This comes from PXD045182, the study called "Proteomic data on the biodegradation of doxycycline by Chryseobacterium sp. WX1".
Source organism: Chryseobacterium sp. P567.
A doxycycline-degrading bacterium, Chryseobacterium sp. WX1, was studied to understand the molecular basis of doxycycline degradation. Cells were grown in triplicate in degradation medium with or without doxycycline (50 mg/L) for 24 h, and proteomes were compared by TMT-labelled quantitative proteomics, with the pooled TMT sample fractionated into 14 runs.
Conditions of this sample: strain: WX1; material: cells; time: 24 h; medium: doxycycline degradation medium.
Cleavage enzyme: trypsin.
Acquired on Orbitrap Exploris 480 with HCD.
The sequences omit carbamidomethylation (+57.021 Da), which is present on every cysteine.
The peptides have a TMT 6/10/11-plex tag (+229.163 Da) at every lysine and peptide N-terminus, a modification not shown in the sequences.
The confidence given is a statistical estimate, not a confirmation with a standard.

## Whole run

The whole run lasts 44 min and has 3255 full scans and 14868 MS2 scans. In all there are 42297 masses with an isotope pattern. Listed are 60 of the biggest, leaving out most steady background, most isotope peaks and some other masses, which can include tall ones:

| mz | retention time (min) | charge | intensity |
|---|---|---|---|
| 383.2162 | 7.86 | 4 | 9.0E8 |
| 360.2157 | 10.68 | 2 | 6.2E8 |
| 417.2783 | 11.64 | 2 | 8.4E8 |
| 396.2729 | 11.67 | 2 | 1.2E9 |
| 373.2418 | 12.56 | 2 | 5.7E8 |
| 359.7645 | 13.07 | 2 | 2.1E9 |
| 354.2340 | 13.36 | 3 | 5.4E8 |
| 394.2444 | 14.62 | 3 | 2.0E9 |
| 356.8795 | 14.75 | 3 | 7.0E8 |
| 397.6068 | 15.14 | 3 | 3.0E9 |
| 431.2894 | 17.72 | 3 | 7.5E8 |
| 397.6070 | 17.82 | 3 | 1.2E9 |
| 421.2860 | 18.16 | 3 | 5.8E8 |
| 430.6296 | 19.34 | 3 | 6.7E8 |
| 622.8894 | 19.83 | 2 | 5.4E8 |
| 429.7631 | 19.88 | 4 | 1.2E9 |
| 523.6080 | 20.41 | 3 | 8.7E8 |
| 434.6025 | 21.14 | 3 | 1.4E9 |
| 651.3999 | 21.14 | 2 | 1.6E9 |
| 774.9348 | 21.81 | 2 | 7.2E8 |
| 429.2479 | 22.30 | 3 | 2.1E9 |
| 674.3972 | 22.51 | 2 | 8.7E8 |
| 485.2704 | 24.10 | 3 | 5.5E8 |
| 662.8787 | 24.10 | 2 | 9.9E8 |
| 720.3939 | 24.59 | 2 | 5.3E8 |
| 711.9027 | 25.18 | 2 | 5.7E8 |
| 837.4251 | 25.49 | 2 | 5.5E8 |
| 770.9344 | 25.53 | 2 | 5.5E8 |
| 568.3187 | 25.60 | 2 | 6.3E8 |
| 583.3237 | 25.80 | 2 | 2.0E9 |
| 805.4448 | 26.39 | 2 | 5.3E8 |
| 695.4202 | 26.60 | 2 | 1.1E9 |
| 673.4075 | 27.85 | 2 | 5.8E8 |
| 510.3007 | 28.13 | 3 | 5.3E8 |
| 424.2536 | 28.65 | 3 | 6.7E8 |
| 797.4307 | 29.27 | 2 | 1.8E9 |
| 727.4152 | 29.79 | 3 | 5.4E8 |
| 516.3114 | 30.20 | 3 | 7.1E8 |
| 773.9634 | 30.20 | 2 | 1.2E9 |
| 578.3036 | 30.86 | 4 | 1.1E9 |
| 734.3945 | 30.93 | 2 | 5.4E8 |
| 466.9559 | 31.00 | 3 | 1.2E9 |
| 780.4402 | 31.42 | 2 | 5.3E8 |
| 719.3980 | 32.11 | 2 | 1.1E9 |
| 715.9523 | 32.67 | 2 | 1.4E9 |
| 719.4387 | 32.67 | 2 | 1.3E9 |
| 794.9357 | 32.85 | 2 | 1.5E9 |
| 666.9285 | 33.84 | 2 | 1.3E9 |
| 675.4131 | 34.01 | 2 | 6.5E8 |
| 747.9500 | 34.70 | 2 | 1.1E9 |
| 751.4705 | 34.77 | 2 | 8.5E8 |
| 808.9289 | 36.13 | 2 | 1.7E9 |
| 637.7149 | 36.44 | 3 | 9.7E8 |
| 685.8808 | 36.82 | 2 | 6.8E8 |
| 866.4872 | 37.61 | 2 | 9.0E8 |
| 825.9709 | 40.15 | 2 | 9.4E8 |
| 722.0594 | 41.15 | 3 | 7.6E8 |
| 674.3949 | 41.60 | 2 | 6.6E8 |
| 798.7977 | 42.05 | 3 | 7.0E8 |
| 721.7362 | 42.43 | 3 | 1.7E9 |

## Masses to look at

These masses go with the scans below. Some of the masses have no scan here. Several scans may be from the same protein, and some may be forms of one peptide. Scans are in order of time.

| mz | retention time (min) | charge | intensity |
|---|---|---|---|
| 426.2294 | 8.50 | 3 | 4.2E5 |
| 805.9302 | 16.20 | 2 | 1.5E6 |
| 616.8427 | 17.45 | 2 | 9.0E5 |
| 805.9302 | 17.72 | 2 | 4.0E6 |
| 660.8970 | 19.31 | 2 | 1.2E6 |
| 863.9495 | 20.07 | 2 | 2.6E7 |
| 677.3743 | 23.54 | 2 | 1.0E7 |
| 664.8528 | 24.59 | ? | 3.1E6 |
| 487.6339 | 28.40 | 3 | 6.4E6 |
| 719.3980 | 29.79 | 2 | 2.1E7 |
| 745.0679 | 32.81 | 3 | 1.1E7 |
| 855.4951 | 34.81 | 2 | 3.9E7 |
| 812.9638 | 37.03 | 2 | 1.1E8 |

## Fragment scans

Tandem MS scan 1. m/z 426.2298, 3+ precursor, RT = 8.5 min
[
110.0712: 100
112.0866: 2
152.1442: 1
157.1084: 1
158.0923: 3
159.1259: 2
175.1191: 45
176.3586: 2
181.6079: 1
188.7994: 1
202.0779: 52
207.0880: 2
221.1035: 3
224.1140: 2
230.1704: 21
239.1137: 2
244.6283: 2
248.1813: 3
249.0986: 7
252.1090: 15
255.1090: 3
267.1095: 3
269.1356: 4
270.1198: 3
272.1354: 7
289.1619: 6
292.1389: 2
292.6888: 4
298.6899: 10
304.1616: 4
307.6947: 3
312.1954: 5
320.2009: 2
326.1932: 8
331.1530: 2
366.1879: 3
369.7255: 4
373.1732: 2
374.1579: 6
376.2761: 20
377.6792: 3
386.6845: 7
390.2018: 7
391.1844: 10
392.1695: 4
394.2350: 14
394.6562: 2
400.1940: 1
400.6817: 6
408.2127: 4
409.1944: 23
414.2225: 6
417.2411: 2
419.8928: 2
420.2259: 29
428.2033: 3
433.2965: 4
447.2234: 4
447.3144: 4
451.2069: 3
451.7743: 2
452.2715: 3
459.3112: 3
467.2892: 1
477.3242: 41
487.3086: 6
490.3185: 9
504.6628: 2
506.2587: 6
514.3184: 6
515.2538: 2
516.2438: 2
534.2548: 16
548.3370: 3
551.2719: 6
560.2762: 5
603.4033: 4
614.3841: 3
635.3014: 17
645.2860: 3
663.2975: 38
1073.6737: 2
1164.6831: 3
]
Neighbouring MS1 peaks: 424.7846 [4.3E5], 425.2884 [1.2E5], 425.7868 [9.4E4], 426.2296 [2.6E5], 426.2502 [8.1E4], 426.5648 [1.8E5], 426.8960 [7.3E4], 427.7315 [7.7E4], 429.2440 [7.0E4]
Putative IDs:
1. CGSEHTK: strong
Labelled peaks: 110.0712 -> immonium H, 477.3242 -> y2, 663.2975 -> b4, 420.2259 -> parent-H2O+++, 230.1704 -> tag ion, 376.2761 -> y1, 635.3014 -> a4, 534.2548 -> b3, 298.6899 -> y3-H2O++, 390.2018 -> b1, 249.0986 -> int(EH-H2O), 400.6817 -> b5++, 506.2587 -> a3, 447.2234 -> b2, 307.6947 -> y3++, 221.1035 -> int(HT-H2O), 645.2860 -> b4-H2O, 451.2069 -> b6++, 459.3112 -> y2-H2O, 614.3841 -> y3, 267.1095 -> int(EH), 239.1137 -> int(HT), 516.2438 -> b3-H2O

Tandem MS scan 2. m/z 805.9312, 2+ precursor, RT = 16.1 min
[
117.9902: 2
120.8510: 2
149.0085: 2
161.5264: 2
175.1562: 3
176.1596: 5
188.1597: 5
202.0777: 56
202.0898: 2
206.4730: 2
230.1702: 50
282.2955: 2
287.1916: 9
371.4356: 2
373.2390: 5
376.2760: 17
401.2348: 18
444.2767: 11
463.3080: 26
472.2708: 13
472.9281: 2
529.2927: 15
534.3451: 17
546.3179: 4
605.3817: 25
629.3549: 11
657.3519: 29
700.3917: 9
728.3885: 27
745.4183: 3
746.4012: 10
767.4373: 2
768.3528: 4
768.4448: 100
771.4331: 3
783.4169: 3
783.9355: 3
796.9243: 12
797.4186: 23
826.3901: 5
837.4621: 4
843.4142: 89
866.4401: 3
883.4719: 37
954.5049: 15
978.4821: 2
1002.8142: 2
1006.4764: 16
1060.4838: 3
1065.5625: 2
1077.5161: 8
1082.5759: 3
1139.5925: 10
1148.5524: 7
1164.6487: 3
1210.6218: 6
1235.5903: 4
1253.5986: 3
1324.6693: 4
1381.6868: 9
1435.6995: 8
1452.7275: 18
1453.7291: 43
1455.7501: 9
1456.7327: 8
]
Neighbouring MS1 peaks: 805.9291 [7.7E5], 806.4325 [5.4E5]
Putative IDs:
1. GNAGQAN(deam)YAASK: very strong
Labelled peaks: 768.4448 -> y5, 843.4142 -> b7, 230.1702 -> tag ion, 883.4719 -> y6, 657.3519 -> b5, 728.3885 -> b6, 463.3080 -> y2, 605.3817 -> y4, 797.4186 -> parent-NH3++, 401.2348 -> b2, 534.3451 -> y3, 376.2760 -> y1, 1006.4764 -> b8, 954.5049 -> y7, 529.2927 -> b4, 472.2708 -> b3, 796.9243 -> parent-H2O++, 444.2767 -> a3, 629.3549 -> a5, 1139.5925 -> y9, 287.1916 -> b1, 700.3917 -> a6, 1077.5161 -> b9, 1148.5524 -> b10, 1210.6218 -> y10, 826.3901 -> b7-NH3, 373.2390 -> a2, 1235.5903 -> b11, 1324.6693 -> y11, 866.4401 -> y6-NH3, 1060.4838 -> b9-NH3, 1082.5759 -> y8, 978.4821 -> a8

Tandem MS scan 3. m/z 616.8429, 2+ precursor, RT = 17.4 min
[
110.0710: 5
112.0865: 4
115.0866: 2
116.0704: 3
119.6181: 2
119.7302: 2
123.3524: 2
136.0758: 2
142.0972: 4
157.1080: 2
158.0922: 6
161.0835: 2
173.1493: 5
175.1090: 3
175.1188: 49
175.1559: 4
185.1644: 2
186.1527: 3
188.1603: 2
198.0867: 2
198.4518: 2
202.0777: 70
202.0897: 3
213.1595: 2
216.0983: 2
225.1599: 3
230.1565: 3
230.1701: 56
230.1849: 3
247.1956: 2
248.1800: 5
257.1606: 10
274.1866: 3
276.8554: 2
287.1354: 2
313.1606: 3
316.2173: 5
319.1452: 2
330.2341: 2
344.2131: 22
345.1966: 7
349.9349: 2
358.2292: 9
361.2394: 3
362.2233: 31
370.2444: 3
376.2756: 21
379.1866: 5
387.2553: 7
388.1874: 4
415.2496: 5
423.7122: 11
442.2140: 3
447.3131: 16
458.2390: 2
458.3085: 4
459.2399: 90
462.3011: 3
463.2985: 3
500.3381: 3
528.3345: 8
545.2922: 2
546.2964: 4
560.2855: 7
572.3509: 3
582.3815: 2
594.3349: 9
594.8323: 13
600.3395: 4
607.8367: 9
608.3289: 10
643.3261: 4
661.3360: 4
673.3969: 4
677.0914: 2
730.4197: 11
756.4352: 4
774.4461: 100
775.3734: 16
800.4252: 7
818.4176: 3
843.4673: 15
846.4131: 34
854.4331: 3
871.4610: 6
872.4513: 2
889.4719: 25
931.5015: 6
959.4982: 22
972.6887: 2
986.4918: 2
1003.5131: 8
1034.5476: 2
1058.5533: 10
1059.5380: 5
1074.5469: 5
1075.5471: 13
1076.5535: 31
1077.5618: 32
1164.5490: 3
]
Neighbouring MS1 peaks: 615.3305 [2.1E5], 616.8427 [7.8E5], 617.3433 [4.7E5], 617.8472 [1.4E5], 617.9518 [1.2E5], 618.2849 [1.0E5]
Putative IDs:
1. NN(deam)TTNALVR: very strong
Labelled peaks: 774.4461 -> y7, 459.2399 -> b2, 230.1701 -> tag ion, 175.1188 -> y1, 846.4131 -> b6, 889.4719 -> y8, 959.4982 -> b7, 344.2131 -> b1, 775.3734 -> b5, 257.1606 -> y2-NH3, 608.3289 -> parent-NH3++, 607.8367 -> parent-H2O++, 560.2855 -> b3, 871.4610 -> y8-H2O, 931.5015 -> a7, 158.0922 -> y1-NH3, 316.2173 -> a1, 643.3261 -> b4-H2O, 661.3360 -> b4, 673.3969 -> y6, 756.4352 -> y7-H2O, 112.0865 -> immonium R-NH3, 458.3085 -> y4, 818.4176 -> a6, 572.3509 -> y5, 442.2140 -> b2-NH3, 370.2444 -> y3-NH3, 274.1866 -> y2, 157.1080 -> y1-H2O, 872.4513 -> y8-NH3, 216.0983 -> int(TN), 185.1644 -> int(LV-CO), 213.1595 -> int(LV), 198.0867 -> int(TN-H2O), 287.1354 -> int(TNA)

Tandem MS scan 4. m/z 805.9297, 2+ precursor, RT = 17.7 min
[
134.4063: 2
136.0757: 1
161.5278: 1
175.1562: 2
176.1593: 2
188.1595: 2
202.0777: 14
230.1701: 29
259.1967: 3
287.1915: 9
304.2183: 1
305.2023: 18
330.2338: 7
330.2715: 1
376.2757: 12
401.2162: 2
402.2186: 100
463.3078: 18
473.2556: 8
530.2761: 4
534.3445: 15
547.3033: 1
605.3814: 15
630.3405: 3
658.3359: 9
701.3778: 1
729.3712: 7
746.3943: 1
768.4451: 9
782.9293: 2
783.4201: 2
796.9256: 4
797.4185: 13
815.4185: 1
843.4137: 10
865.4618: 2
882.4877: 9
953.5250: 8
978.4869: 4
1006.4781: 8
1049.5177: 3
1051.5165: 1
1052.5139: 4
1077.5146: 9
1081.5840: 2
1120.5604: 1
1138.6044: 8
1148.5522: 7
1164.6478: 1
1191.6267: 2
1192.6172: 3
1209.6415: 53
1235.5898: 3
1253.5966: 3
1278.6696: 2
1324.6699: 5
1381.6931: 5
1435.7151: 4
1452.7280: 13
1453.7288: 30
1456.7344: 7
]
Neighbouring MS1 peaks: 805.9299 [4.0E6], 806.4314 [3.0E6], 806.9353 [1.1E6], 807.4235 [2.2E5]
The same precursor as scan 2, but 2 min later. A modification may sit on another residue here, which would move the fragments between the two sites. Shared peaks include scan 2's b10, b11, y1, y2, y3, y4, y5 and y11.
Putative IDs:
1. GN(deam)AGQANYAASK: very strong
Labelled peaks: 402.2186 -> b2, 1209.6415 -> y10, 230.1701 -> tag ion, 463.3078 -> y2, 534.3445 -> y3, 605.3814 -> y4, 797.4185 -> parent-NH3++, 376.2757 -> y1, 843.4137 -> b7, 1077.5146 -> b9, 658.3359 -> b5, 882.4877 -> y6, 768.4451 -> y5, 287.1915 -> b1, 1138.6044 -> y9, 1006.4781 -> b8, 473.2556 -> b3, 953.5250 -> y7, 729.3712 -> b6, 1148.5522 -> b10, 1324.6699 -> y11, 796.9256 -> parent-H2O++, 978.4869 -> a8, 530.2761 -> b4, 1235.5898 -> b11, 630.3405 -> a5, 1192.6172 -> y10-NH3, 259.1967 -> a1, 1049.5177 -> a9, 1191.6267 -> y10-H2O, 1081.5840 -> y8, 865.4618 -> y6-NH3, 815.4185 -> a7, 136.0757 -> immonium Y, 701.3778 -> a6, 1120.5604 -> a10

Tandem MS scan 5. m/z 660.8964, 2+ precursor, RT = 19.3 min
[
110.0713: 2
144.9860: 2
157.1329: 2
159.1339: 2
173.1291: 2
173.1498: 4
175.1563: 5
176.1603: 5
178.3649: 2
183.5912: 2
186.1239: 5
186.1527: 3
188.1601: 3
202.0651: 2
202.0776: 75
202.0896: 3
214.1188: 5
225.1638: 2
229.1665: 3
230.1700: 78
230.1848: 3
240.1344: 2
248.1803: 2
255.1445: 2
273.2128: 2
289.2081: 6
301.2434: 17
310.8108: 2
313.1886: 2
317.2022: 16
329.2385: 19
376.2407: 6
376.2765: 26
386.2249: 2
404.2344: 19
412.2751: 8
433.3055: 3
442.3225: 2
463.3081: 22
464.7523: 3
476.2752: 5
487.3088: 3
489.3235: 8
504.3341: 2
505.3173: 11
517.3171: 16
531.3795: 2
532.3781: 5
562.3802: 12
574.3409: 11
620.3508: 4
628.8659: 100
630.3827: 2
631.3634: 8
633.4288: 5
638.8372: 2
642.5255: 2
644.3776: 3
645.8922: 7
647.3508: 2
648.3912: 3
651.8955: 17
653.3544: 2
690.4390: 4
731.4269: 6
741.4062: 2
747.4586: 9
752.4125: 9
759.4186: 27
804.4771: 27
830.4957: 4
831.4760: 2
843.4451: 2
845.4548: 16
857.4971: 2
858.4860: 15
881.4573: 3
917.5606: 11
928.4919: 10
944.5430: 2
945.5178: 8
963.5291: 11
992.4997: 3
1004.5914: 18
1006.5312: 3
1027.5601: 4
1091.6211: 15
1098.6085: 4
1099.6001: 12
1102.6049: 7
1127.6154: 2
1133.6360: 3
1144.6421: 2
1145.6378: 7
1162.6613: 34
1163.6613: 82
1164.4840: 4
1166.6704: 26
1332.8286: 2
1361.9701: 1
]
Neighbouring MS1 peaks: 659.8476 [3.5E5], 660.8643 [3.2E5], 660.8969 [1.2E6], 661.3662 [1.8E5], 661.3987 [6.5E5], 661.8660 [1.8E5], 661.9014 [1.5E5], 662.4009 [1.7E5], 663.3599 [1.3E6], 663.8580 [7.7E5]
Putative IDs:
1. SSLGGQVSK: very strong
Labelled peaks: 230.1700 -> tag ion, 759.4186 -> b6, 804.4771 -> y6, 376.2765 -> y1, 463.3081 -> y2, 404.2344 -> b2, 1004.5914 -> y8, 651.8955 -> parent-H2O++, 317.2022 -> b1, 517.3171 -> b3, 858.4860 -> b7, 562.3802 -> y3, 917.5606 -> y7, 574.3409 -> b4, 928.4919 -> b8-NH3, 747.4586 -> y5, 489.3235 -> a3, 631.3634 -> b5, 945.5178 -> b8, 289.2081 -> a1, 376.2407 -> a2, 731.4269 -> a6, 690.4390 -> y4, 830.4957 -> a7, 386.2249 -> b2-H2O, 741.4062 -> b6-H2O

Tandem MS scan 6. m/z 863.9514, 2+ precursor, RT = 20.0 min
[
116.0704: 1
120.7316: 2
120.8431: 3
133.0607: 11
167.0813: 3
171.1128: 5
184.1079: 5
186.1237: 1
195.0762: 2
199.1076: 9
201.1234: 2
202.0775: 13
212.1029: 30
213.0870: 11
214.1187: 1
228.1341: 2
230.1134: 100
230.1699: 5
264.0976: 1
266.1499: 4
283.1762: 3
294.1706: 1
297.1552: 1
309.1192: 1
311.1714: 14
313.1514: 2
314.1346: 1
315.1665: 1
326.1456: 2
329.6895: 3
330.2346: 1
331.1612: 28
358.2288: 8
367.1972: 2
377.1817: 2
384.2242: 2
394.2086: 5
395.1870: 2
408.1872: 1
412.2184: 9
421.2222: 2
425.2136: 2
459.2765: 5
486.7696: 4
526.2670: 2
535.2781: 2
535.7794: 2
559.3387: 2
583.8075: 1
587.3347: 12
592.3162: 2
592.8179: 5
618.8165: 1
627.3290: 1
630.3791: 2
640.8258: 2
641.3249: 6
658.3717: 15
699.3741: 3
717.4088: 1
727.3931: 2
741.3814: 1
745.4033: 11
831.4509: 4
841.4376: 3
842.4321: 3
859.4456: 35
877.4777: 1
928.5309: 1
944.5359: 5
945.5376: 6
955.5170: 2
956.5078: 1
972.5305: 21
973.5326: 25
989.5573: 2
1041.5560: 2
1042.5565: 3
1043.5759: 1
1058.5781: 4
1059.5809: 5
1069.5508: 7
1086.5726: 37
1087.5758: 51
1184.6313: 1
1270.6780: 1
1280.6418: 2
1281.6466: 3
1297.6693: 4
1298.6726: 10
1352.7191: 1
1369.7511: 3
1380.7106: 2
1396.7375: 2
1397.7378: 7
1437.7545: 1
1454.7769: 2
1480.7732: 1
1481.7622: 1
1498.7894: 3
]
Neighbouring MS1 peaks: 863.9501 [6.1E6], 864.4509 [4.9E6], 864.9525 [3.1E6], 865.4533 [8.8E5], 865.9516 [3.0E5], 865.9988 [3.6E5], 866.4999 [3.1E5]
Putative IDs:
1. QTQASNINPNVTPN: very strong
Labelled peaks: 230.1134 -> y2, 1086.5726 -> b8, 859.4456 -> b6, 212.1029 -> y2-H2O, 331.1612 -> y3, 973.5326 -> b7 isotope, 972.5305 -> b7, 658.3717 -> b4, 311.1714 -> int(PNV), 587.3347 -> b3, 133.0607 -> y1, 745.4033 -> b5, 213.0870 -> y2-NH3, 199.1076 -> int(TP), 412.2184 -> y4-H2O, 358.2288 -> b1, 1069.5508 -> b8-NH3, 945.5376 -> a7 isotope, 641.3249 -> y6, 171.1128 -> int(TP-CO), 944.5359 -> a7, 459.2765 -> b2, 230.1699 -> tag ion, 1297.6693 -> b10, 831.4509 -> a6, 1058.5781 -> a8, 841.4376 -> b6-H2O, 326.1456 -> int(NPN), 727.3931 -> b5-H2O, 559.3387 -> a3, 630.3791 -> a4, 425.2136 -> int(NPNV), 313.1514 -> y3-H2O, 228.1341 -> int(NI), 526.2670 -> y5-H2O, 1396.7375 -> b11, 201.1234 -> int(VT), 1280.6418 -> b10-NH3, 315.1665 -> int(SNI), 214.1187 -> int(NV), 717.4088 -> a5, 330.2346 -> a1, 314.1346 -> y3-NH3, 297.1552 -> int(SNI-H2O), 186.1237 -> int(NV-CO)

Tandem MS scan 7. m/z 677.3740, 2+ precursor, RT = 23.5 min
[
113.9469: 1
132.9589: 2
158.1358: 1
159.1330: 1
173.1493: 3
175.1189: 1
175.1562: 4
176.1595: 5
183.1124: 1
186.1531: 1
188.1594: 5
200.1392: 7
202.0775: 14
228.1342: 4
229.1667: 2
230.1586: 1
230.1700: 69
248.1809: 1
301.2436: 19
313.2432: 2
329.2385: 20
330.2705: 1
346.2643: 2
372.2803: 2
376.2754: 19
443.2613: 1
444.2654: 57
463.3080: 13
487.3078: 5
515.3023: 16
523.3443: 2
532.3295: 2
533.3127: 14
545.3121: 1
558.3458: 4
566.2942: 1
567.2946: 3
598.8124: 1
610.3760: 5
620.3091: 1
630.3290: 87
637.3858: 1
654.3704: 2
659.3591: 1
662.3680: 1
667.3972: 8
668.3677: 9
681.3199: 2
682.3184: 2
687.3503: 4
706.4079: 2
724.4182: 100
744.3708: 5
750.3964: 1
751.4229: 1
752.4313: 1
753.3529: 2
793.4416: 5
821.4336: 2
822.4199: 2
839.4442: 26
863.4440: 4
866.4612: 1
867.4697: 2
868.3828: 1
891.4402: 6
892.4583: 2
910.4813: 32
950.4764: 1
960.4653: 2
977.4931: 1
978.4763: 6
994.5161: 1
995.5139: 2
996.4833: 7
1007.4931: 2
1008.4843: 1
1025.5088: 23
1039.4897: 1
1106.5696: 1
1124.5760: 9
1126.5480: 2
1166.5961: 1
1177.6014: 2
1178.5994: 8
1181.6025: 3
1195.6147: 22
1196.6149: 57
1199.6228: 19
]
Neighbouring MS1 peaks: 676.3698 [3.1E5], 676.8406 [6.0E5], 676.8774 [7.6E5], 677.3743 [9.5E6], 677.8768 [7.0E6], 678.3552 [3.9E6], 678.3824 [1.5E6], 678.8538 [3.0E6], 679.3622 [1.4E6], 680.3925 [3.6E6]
Putative IDs:
1. VDAN(deam)GGFSK: very strong
Labelled peaks: 724.4182 -> y5, 630.3290 -> b4, 230.1700 -> tag ion, 444.2654 -> b2, 910.4813 -> y7, 839.4442 -> y6, 1025.5088 -> y8, 329.2385 -> b1, 301.2436 -> a1, 376.2754 -> y1, 515.3023 -> b3, 463.3080 -> y2, 668.3677 -> parent-H2O++, 667.3972 -> y4, 891.4402 -> b7, 978.4763 -> b8, 610.3760 -> y3, 744.3708 -> b6, 487.3078 -> a3, 863.4440 -> a7, 687.3503 -> b5, 821.4336 -> y6-H2O, 822.4199 -> y6-NH3, 1007.4931 -> y8-H2O, 960.4653 -> b8-H2O, 706.4079 -> y5-H2O, 1008.4843 -> y8-NH3, 659.3591 -> a5, 950.4764 -> a8

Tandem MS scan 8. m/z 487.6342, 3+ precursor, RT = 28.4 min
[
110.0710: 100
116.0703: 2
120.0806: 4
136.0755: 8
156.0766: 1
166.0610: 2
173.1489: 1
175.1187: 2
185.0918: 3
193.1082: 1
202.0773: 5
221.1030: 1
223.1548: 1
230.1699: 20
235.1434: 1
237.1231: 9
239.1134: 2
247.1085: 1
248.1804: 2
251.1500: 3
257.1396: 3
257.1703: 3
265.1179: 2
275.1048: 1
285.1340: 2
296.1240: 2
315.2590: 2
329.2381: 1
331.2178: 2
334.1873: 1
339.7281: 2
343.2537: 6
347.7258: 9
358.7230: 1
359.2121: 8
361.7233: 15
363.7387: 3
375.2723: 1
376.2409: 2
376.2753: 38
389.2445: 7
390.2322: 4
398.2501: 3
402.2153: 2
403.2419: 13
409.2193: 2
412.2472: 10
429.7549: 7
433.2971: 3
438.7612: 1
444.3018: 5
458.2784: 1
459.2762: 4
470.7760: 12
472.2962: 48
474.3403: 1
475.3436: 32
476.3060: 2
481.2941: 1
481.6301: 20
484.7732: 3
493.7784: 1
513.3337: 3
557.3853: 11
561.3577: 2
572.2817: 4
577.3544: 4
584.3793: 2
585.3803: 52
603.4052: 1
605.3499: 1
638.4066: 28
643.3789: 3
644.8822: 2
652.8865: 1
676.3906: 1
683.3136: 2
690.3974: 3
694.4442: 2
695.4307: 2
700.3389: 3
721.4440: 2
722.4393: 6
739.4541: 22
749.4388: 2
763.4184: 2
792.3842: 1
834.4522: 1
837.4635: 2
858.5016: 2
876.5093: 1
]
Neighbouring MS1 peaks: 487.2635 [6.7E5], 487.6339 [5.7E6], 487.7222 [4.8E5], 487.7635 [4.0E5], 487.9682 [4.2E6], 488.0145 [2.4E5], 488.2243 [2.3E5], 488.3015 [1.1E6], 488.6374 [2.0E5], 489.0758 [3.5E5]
Putative IDs:
1. LEIHTYVK: very strong
Labelled peaks: 110.0710 -> immonium H, 585.3803 -> b3, 472.2962 -> b2, 376.2753 -> y1, 475.3436 -> y2, 638.4066 -> y3, 739.4541 -> y4, 230.1699 -> tag ion, 481.6301 -> parent-H2O+++, 361.7233 -> b4++, 403.2419 -> b5-H2O++, 557.3853 -> a3, 412.2472 -> b5++, 237.1231 -> int(TY-CO), 136.0755 -> immonium Y, 429.7549 -> y5-H2O++, 343.2537 -> b1, 722.4393 -> b4, 444.3018 -> a2, 251.1500 -> int(IH), 484.7732 -> b6-H2O++, 721.4440 -> y4-H2O, 239.1134 -> int(HT), 265.1179 -> int(TY), 694.4442 -> a4, 315.2590 -> a1, 858.5016 -> y5-H2O, 493.7784 -> b6++, 221.1030 -> int(HT-H2O), 876.5093 -> y5, 247.1085 -> int(TY-H2O), 223.1548 -> int(IH-CO), 438.7612 -> y5++

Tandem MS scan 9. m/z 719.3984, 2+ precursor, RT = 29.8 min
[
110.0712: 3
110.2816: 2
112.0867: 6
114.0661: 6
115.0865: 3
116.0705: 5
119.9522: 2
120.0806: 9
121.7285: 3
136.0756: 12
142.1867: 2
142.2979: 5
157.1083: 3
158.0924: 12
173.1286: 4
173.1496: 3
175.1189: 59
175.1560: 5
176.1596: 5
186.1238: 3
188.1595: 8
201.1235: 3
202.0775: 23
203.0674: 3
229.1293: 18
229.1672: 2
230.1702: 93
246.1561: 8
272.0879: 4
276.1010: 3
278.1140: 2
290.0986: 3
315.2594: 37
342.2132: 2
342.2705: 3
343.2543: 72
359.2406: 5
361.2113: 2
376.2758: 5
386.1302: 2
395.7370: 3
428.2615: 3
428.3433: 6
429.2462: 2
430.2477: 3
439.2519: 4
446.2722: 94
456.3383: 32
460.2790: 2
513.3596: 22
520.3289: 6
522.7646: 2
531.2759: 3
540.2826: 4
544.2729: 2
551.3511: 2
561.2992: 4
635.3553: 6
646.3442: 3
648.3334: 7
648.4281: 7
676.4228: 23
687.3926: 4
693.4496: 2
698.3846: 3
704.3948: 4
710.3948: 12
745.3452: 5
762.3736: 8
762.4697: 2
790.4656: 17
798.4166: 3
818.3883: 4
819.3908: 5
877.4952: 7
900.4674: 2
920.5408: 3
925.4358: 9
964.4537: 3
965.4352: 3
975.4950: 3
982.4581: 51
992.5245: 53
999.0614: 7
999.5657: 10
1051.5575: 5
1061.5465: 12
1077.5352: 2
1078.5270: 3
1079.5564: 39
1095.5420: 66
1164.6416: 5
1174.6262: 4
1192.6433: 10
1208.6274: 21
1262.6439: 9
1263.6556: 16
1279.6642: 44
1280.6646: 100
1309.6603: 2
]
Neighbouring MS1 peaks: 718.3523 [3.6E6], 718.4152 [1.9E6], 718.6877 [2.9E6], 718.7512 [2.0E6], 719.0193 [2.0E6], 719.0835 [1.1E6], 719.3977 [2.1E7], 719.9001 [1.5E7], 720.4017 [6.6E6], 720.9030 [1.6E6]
Putative IDs:
1. LLGYNSDSIAR: very strong
Labelled peaks: 446.2722 -> y4, 230.1702 -> tag ion, 343.2543 -> b1, 1095.5420 -> y10, 175.1189 -> y1, 992.5245 -> b7, 982.4581 -> y9, 1079.5564 -> b8, 315.2594 -> a1, 456.3383 -> b2, 676.4228 -> b4, 513.3596 -> b3, 229.1293 -> y2-NH3, 790.4656 -> b5, 136.0756 -> immonium Y, 1061.5465 -> b8-H2O, 710.3948 -> parent-H2O++, 158.0924 -> y1-NH3, 1192.6433 -> b9, 925.4358 -> y8, 762.3736 -> y7, 246.1561 -> y2, 648.4281 -> a4, 648.3334 -> y6, 877.4952 -> b6, 428.3433 -> a2, 112.0867 -> immonium R-NH3, 745.3452 -> y7-NH3, 1051.5575 -> a8, 359.2406 -> y3, 1164.6416 -> a9, 561.2992 -> y5, 173.1286 -> int(SI-CO), 272.0879 -> int(SDS-H2O), 1174.6262 -> b9-H2O, 203.0674 -> int(SD), 975.4950 -> b7-NH3, 157.1083 -> y1-H2O, 290.0986 -> int(SDS), 428.2615 -> y4-H2O, 201.1235 -> int(SI), 965.4352 -> y9-NH3, 964.4537 -> y9-H2O, 1077.5352 -> y10-H2O, 544.2729 -> y5-NH3, 278.1140 -> int(YN), 342.2132 -> y3-NH3, 429.2462 -> y4-NH3, 762.4697 -> a5

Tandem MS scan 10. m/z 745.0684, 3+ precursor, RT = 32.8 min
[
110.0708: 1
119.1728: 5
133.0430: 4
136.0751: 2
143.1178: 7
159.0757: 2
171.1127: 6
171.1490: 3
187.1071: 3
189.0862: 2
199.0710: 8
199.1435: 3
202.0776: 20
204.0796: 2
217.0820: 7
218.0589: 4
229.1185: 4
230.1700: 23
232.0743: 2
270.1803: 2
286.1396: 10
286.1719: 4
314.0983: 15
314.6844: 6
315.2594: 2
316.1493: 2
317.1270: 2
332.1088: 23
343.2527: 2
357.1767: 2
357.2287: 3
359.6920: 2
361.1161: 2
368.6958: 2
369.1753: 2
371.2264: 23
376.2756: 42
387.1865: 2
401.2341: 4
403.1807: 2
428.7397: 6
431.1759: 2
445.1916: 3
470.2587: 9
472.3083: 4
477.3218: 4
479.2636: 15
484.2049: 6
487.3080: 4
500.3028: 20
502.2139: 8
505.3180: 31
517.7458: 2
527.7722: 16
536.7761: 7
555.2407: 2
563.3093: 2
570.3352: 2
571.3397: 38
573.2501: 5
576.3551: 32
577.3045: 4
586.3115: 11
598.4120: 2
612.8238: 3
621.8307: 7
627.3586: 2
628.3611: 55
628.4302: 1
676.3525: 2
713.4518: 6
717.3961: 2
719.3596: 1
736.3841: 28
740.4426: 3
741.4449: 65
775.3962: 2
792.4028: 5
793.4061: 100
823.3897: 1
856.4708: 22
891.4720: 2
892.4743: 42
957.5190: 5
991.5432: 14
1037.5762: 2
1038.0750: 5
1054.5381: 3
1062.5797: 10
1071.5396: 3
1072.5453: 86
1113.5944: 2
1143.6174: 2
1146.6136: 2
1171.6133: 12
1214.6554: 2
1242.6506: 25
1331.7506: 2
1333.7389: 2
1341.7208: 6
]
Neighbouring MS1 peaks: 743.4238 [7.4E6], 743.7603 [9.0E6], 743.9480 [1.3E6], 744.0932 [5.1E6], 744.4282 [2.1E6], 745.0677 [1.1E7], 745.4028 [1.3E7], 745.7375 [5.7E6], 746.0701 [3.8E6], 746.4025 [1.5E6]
Putative IDs:
1. GNVAGIDTDVAVVGCAEK: very strong
Labelled peaks: 793.4061 -> y5, 1072.5453 -> b9, 741.4449 -> b6, 628.3611 -> b5, 376.2756 -> y1, 892.4743 -> y6, 571.3397 -> b4, 576.3551 -> y3, 505.3180 -> y2, 736.3841 -> y4, 1242.6506 -> b11, 230.1700 -> tag ion, 332.1088 -> int(DTD), 856.4708 -> b7, 500.3028 -> b3, 314.0983 -> int(DTD-H2O), 991.5432 -> y7, 1171.6133 -> b10, 1062.5797 -> y8, 286.1396 -> int(GID), 199.0710 -> int(DT-H2O), 143.1178 -> int(VA-CO), 217.0820 -> int(DT), 171.1127 -> int(VA), 713.4518 -> a6, 1341.7208 -> b12, 957.5190 -> b8, 472.3083 -> a3, 229.1185 -> int(ID), 133.0430 -> immonium C(cam), 218.0589 -> int(GC), 401.2341 -> b2, 487.3080 -> y2-H2O, 171.1490 -> int(VV-CO), 445.1916 -> int(IDTD), 1054.5381 -> b9-H2O, 199.1435 -> int(VV), 189.0862 -> int(DT-CO), 368.6958 -> y4++, 317.1270 -> int(VGC), 357.1767 -> int(AGID), 431.1759 -> int(DTDV), 387.1865 -> int(GIDT), 204.0796 -> int(CA-CO), 1214.6554 -> a11, 1143.6174 -> a10, 775.3962 -> y5-H2O, 270.1803 -> int(VAV), 359.6920 -> y4-H2O++, 361.1161 -> int(CAE), 316.1493 -> int(TDV), 232.0743 -> int(CA), 719.3596 -> y4-NH3

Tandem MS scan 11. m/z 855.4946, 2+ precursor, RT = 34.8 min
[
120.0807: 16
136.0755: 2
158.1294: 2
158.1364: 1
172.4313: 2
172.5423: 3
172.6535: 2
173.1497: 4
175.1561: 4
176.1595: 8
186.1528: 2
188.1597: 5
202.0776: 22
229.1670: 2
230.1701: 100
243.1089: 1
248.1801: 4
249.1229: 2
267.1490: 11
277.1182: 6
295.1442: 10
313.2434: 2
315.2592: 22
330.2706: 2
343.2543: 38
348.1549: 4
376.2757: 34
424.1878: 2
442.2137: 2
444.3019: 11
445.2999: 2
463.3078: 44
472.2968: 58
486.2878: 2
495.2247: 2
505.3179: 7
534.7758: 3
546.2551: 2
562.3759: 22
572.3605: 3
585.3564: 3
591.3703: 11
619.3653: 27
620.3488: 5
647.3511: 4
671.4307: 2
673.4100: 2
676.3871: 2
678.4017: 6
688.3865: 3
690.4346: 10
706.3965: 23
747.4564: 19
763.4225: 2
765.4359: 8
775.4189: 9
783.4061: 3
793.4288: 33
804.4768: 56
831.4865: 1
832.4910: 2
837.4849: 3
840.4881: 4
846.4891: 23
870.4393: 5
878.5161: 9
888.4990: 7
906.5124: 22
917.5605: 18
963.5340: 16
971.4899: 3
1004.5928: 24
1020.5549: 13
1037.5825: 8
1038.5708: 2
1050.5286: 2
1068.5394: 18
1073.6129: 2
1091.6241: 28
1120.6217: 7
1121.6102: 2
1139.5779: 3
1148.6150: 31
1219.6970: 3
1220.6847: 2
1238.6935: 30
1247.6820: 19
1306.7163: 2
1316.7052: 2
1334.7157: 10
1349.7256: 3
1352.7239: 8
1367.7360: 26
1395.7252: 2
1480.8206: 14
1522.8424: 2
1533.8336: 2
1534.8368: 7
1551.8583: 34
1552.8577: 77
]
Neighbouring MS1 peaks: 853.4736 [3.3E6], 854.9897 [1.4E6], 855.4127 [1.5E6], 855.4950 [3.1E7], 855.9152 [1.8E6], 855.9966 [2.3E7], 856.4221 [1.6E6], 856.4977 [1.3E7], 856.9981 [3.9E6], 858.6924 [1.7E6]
Compared with scan 5, the neutral mass is about 389.20 Da heavier. Recurring here: that scan's y1, y2, y3, y4, y5, y6, y7 and y8. Shifted by that mass: scan 5's b1 to 706.3965 (b4 here), b2 to 793.4288 (b5 here), b3 to 906.5124 (b6 here), b4 to 963.5340 (b7 here), b5 to 1020.5549 (b8 here).
Putative IDs:
1. LEFSSLGGQVSK: very strong
Labelled peaks: 230.1701 -> tag ion, 472.2968 -> b2, 804.4768 -> y6, 463.3078 -> y2, 343.2543 -> b1, 376.2757 -> y1, 793.4288 -> b5, 1148.6150 -> b9, 1238.6935 -> y10, 1091.6241 -> y9, 619.3653 -> b3, 1367.7360 -> y11, 1004.5928 -> y8, 846.4891 -> parent-H2O++, 706.3965 -> b4, 315.2592 -> a1, 906.5124 -> b6, 562.3759 -> y3, 747.4564 -> y5, 1247.6820 -> b10, 917.5605 -> y7, 963.5340 -> b7, 120.0807 -> immonium F, 1020.5549 -> b8, 591.3703 -> a3, 444.3019 -> a2, 1334.7157 -> b11, 690.4346 -> y4, 878.5161 -> a6, 775.4189 -> b5-H2O, 765.4359 -> a5, 1120.6217 -> a9, 888.4990 -> b6-H2O, 277.1182 -> int(EF), 678.4017 -> a4, 1349.7256 -> y11-H2O, 688.3865 -> b4-H2O, 1220.6847 -> y10-H2O, 445.2999 -> y2-H2O, 1306.7163 -> a11, 1316.7052 -> b11-H2O, 673.4100 -> y4-NH3, 249.1229 -> int(EF-CO), 1073.6129 -> y9-H2O, 243.1089 -> int(GGQ)

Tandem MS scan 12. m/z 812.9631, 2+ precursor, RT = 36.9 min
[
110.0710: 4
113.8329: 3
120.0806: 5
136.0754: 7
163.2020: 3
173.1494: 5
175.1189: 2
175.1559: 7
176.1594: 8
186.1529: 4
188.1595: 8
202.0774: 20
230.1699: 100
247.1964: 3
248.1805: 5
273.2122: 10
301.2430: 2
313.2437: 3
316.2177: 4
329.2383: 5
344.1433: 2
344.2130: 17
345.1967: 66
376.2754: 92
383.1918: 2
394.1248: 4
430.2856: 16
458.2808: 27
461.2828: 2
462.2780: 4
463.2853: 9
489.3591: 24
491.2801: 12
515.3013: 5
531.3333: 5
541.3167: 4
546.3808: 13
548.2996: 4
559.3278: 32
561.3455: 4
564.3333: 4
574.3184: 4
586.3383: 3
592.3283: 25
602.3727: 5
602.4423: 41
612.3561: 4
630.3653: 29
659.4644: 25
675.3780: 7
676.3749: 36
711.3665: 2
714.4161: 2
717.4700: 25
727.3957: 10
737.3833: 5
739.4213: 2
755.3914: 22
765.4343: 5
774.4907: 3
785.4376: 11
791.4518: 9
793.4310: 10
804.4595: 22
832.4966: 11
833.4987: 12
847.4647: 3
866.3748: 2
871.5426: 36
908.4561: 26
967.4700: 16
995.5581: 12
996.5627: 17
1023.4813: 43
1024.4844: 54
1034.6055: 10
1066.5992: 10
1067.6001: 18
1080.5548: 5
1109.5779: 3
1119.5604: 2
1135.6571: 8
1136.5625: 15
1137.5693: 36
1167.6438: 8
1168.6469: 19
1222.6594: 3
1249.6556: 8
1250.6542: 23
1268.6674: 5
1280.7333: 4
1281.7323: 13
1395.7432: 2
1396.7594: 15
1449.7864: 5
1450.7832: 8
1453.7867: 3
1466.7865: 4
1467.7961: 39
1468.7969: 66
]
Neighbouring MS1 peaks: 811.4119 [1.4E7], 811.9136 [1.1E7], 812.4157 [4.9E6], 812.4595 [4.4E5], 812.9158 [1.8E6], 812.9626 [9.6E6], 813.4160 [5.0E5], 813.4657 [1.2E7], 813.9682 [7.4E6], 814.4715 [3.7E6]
Putative IDs:
1. DLTAYDDLIK: very strong
Labelled peaks: 230.1699 -> tag ion, 376.2754 -> y1, 345.1967 -> b1, 1024.4844 -> b7 isotope, 1023.4813 -> b7, 602.4423 -> y3, 559.3278 -> b3, 630.3653 -> b4, 458.2808 -> b2, 908.4561 -> b6, 717.4700 -> y4, 489.3591 -> y2, 430.2856 -> a2, 1136.5625 -> b8, 995.5581 -> y6, 832.4966 -> y5, 793.4310 -> b5, 1066.5992 -> y7, 1249.6556 -> b9, 1167.6438 -> y8, 136.0754 -> immonium Y, 602.3727 -> a4, 531.3333 -> a3, 765.4343 -> a5, 541.3167 -> b3-H2O, 1280.7333 -> y9, 612.3561 -> b4-H2O, 394.1248 -> int(YDD), 344.1433 -> int(DDL)

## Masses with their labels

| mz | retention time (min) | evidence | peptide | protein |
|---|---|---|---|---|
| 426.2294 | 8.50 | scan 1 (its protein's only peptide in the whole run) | CGSEHTK | Phenylacetate-CoA oxygenase (A0A0N1KRG9) (rests on one peptide) |
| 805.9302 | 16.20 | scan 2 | GNAGQAN(deam)YAASK | fabG |
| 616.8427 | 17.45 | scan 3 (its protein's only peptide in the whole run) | NN(deam)TTNALVR | M20/M25/M40 family metallo-hydrolase (A0A411DQ07) (rests on one peptide) |
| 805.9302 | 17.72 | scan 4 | GN(deam)AGQANYAASK | fabG |
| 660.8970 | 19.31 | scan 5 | SSLGGQVSK | yidC |
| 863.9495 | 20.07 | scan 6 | QTQASNINPNVTPN | yidC |
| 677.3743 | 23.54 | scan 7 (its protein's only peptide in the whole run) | VDAN(deam)GGFSK | O-succinylbenzoate synthase (A0AAD1DUL9) (rests on one peptide) |
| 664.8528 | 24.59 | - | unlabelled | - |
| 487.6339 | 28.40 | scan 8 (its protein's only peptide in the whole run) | LEIHTYVK | Acyl-CoA thioesterase (A0A411DU17) (rests on one peptide) |
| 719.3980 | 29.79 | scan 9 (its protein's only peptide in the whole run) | LLGYNSDSIAR | mgtE (rests on one peptide) |
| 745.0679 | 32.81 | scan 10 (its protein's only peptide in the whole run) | GNVAGIDTDVAVVGCAEK | M20/M25/M40 family metallo-hydrolase (A0A411DQ07) (rests on one peptide) |
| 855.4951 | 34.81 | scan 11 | LEFSSLGGQVSK | yidC |
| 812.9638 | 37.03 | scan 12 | DLTAYDDLIK | yidC |

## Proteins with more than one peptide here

- Scans 3 and 10: 2 peptides of M20/M25/M40 family metallo-hydrolase (EU348_15165, A0A411DQ07, Chryseobacterium indologenes). These scans cover residues 247-264 and 348-356 of its 510 residues.
- Scans 5, 6, 11 and 12: 4 peptides of Membrane protein insertase YidC (yidC, A0A411DKB3, Chryseobacterium indologenes). These scans cover residues 55-68, 82-93 and 452-461 of its 599 residues.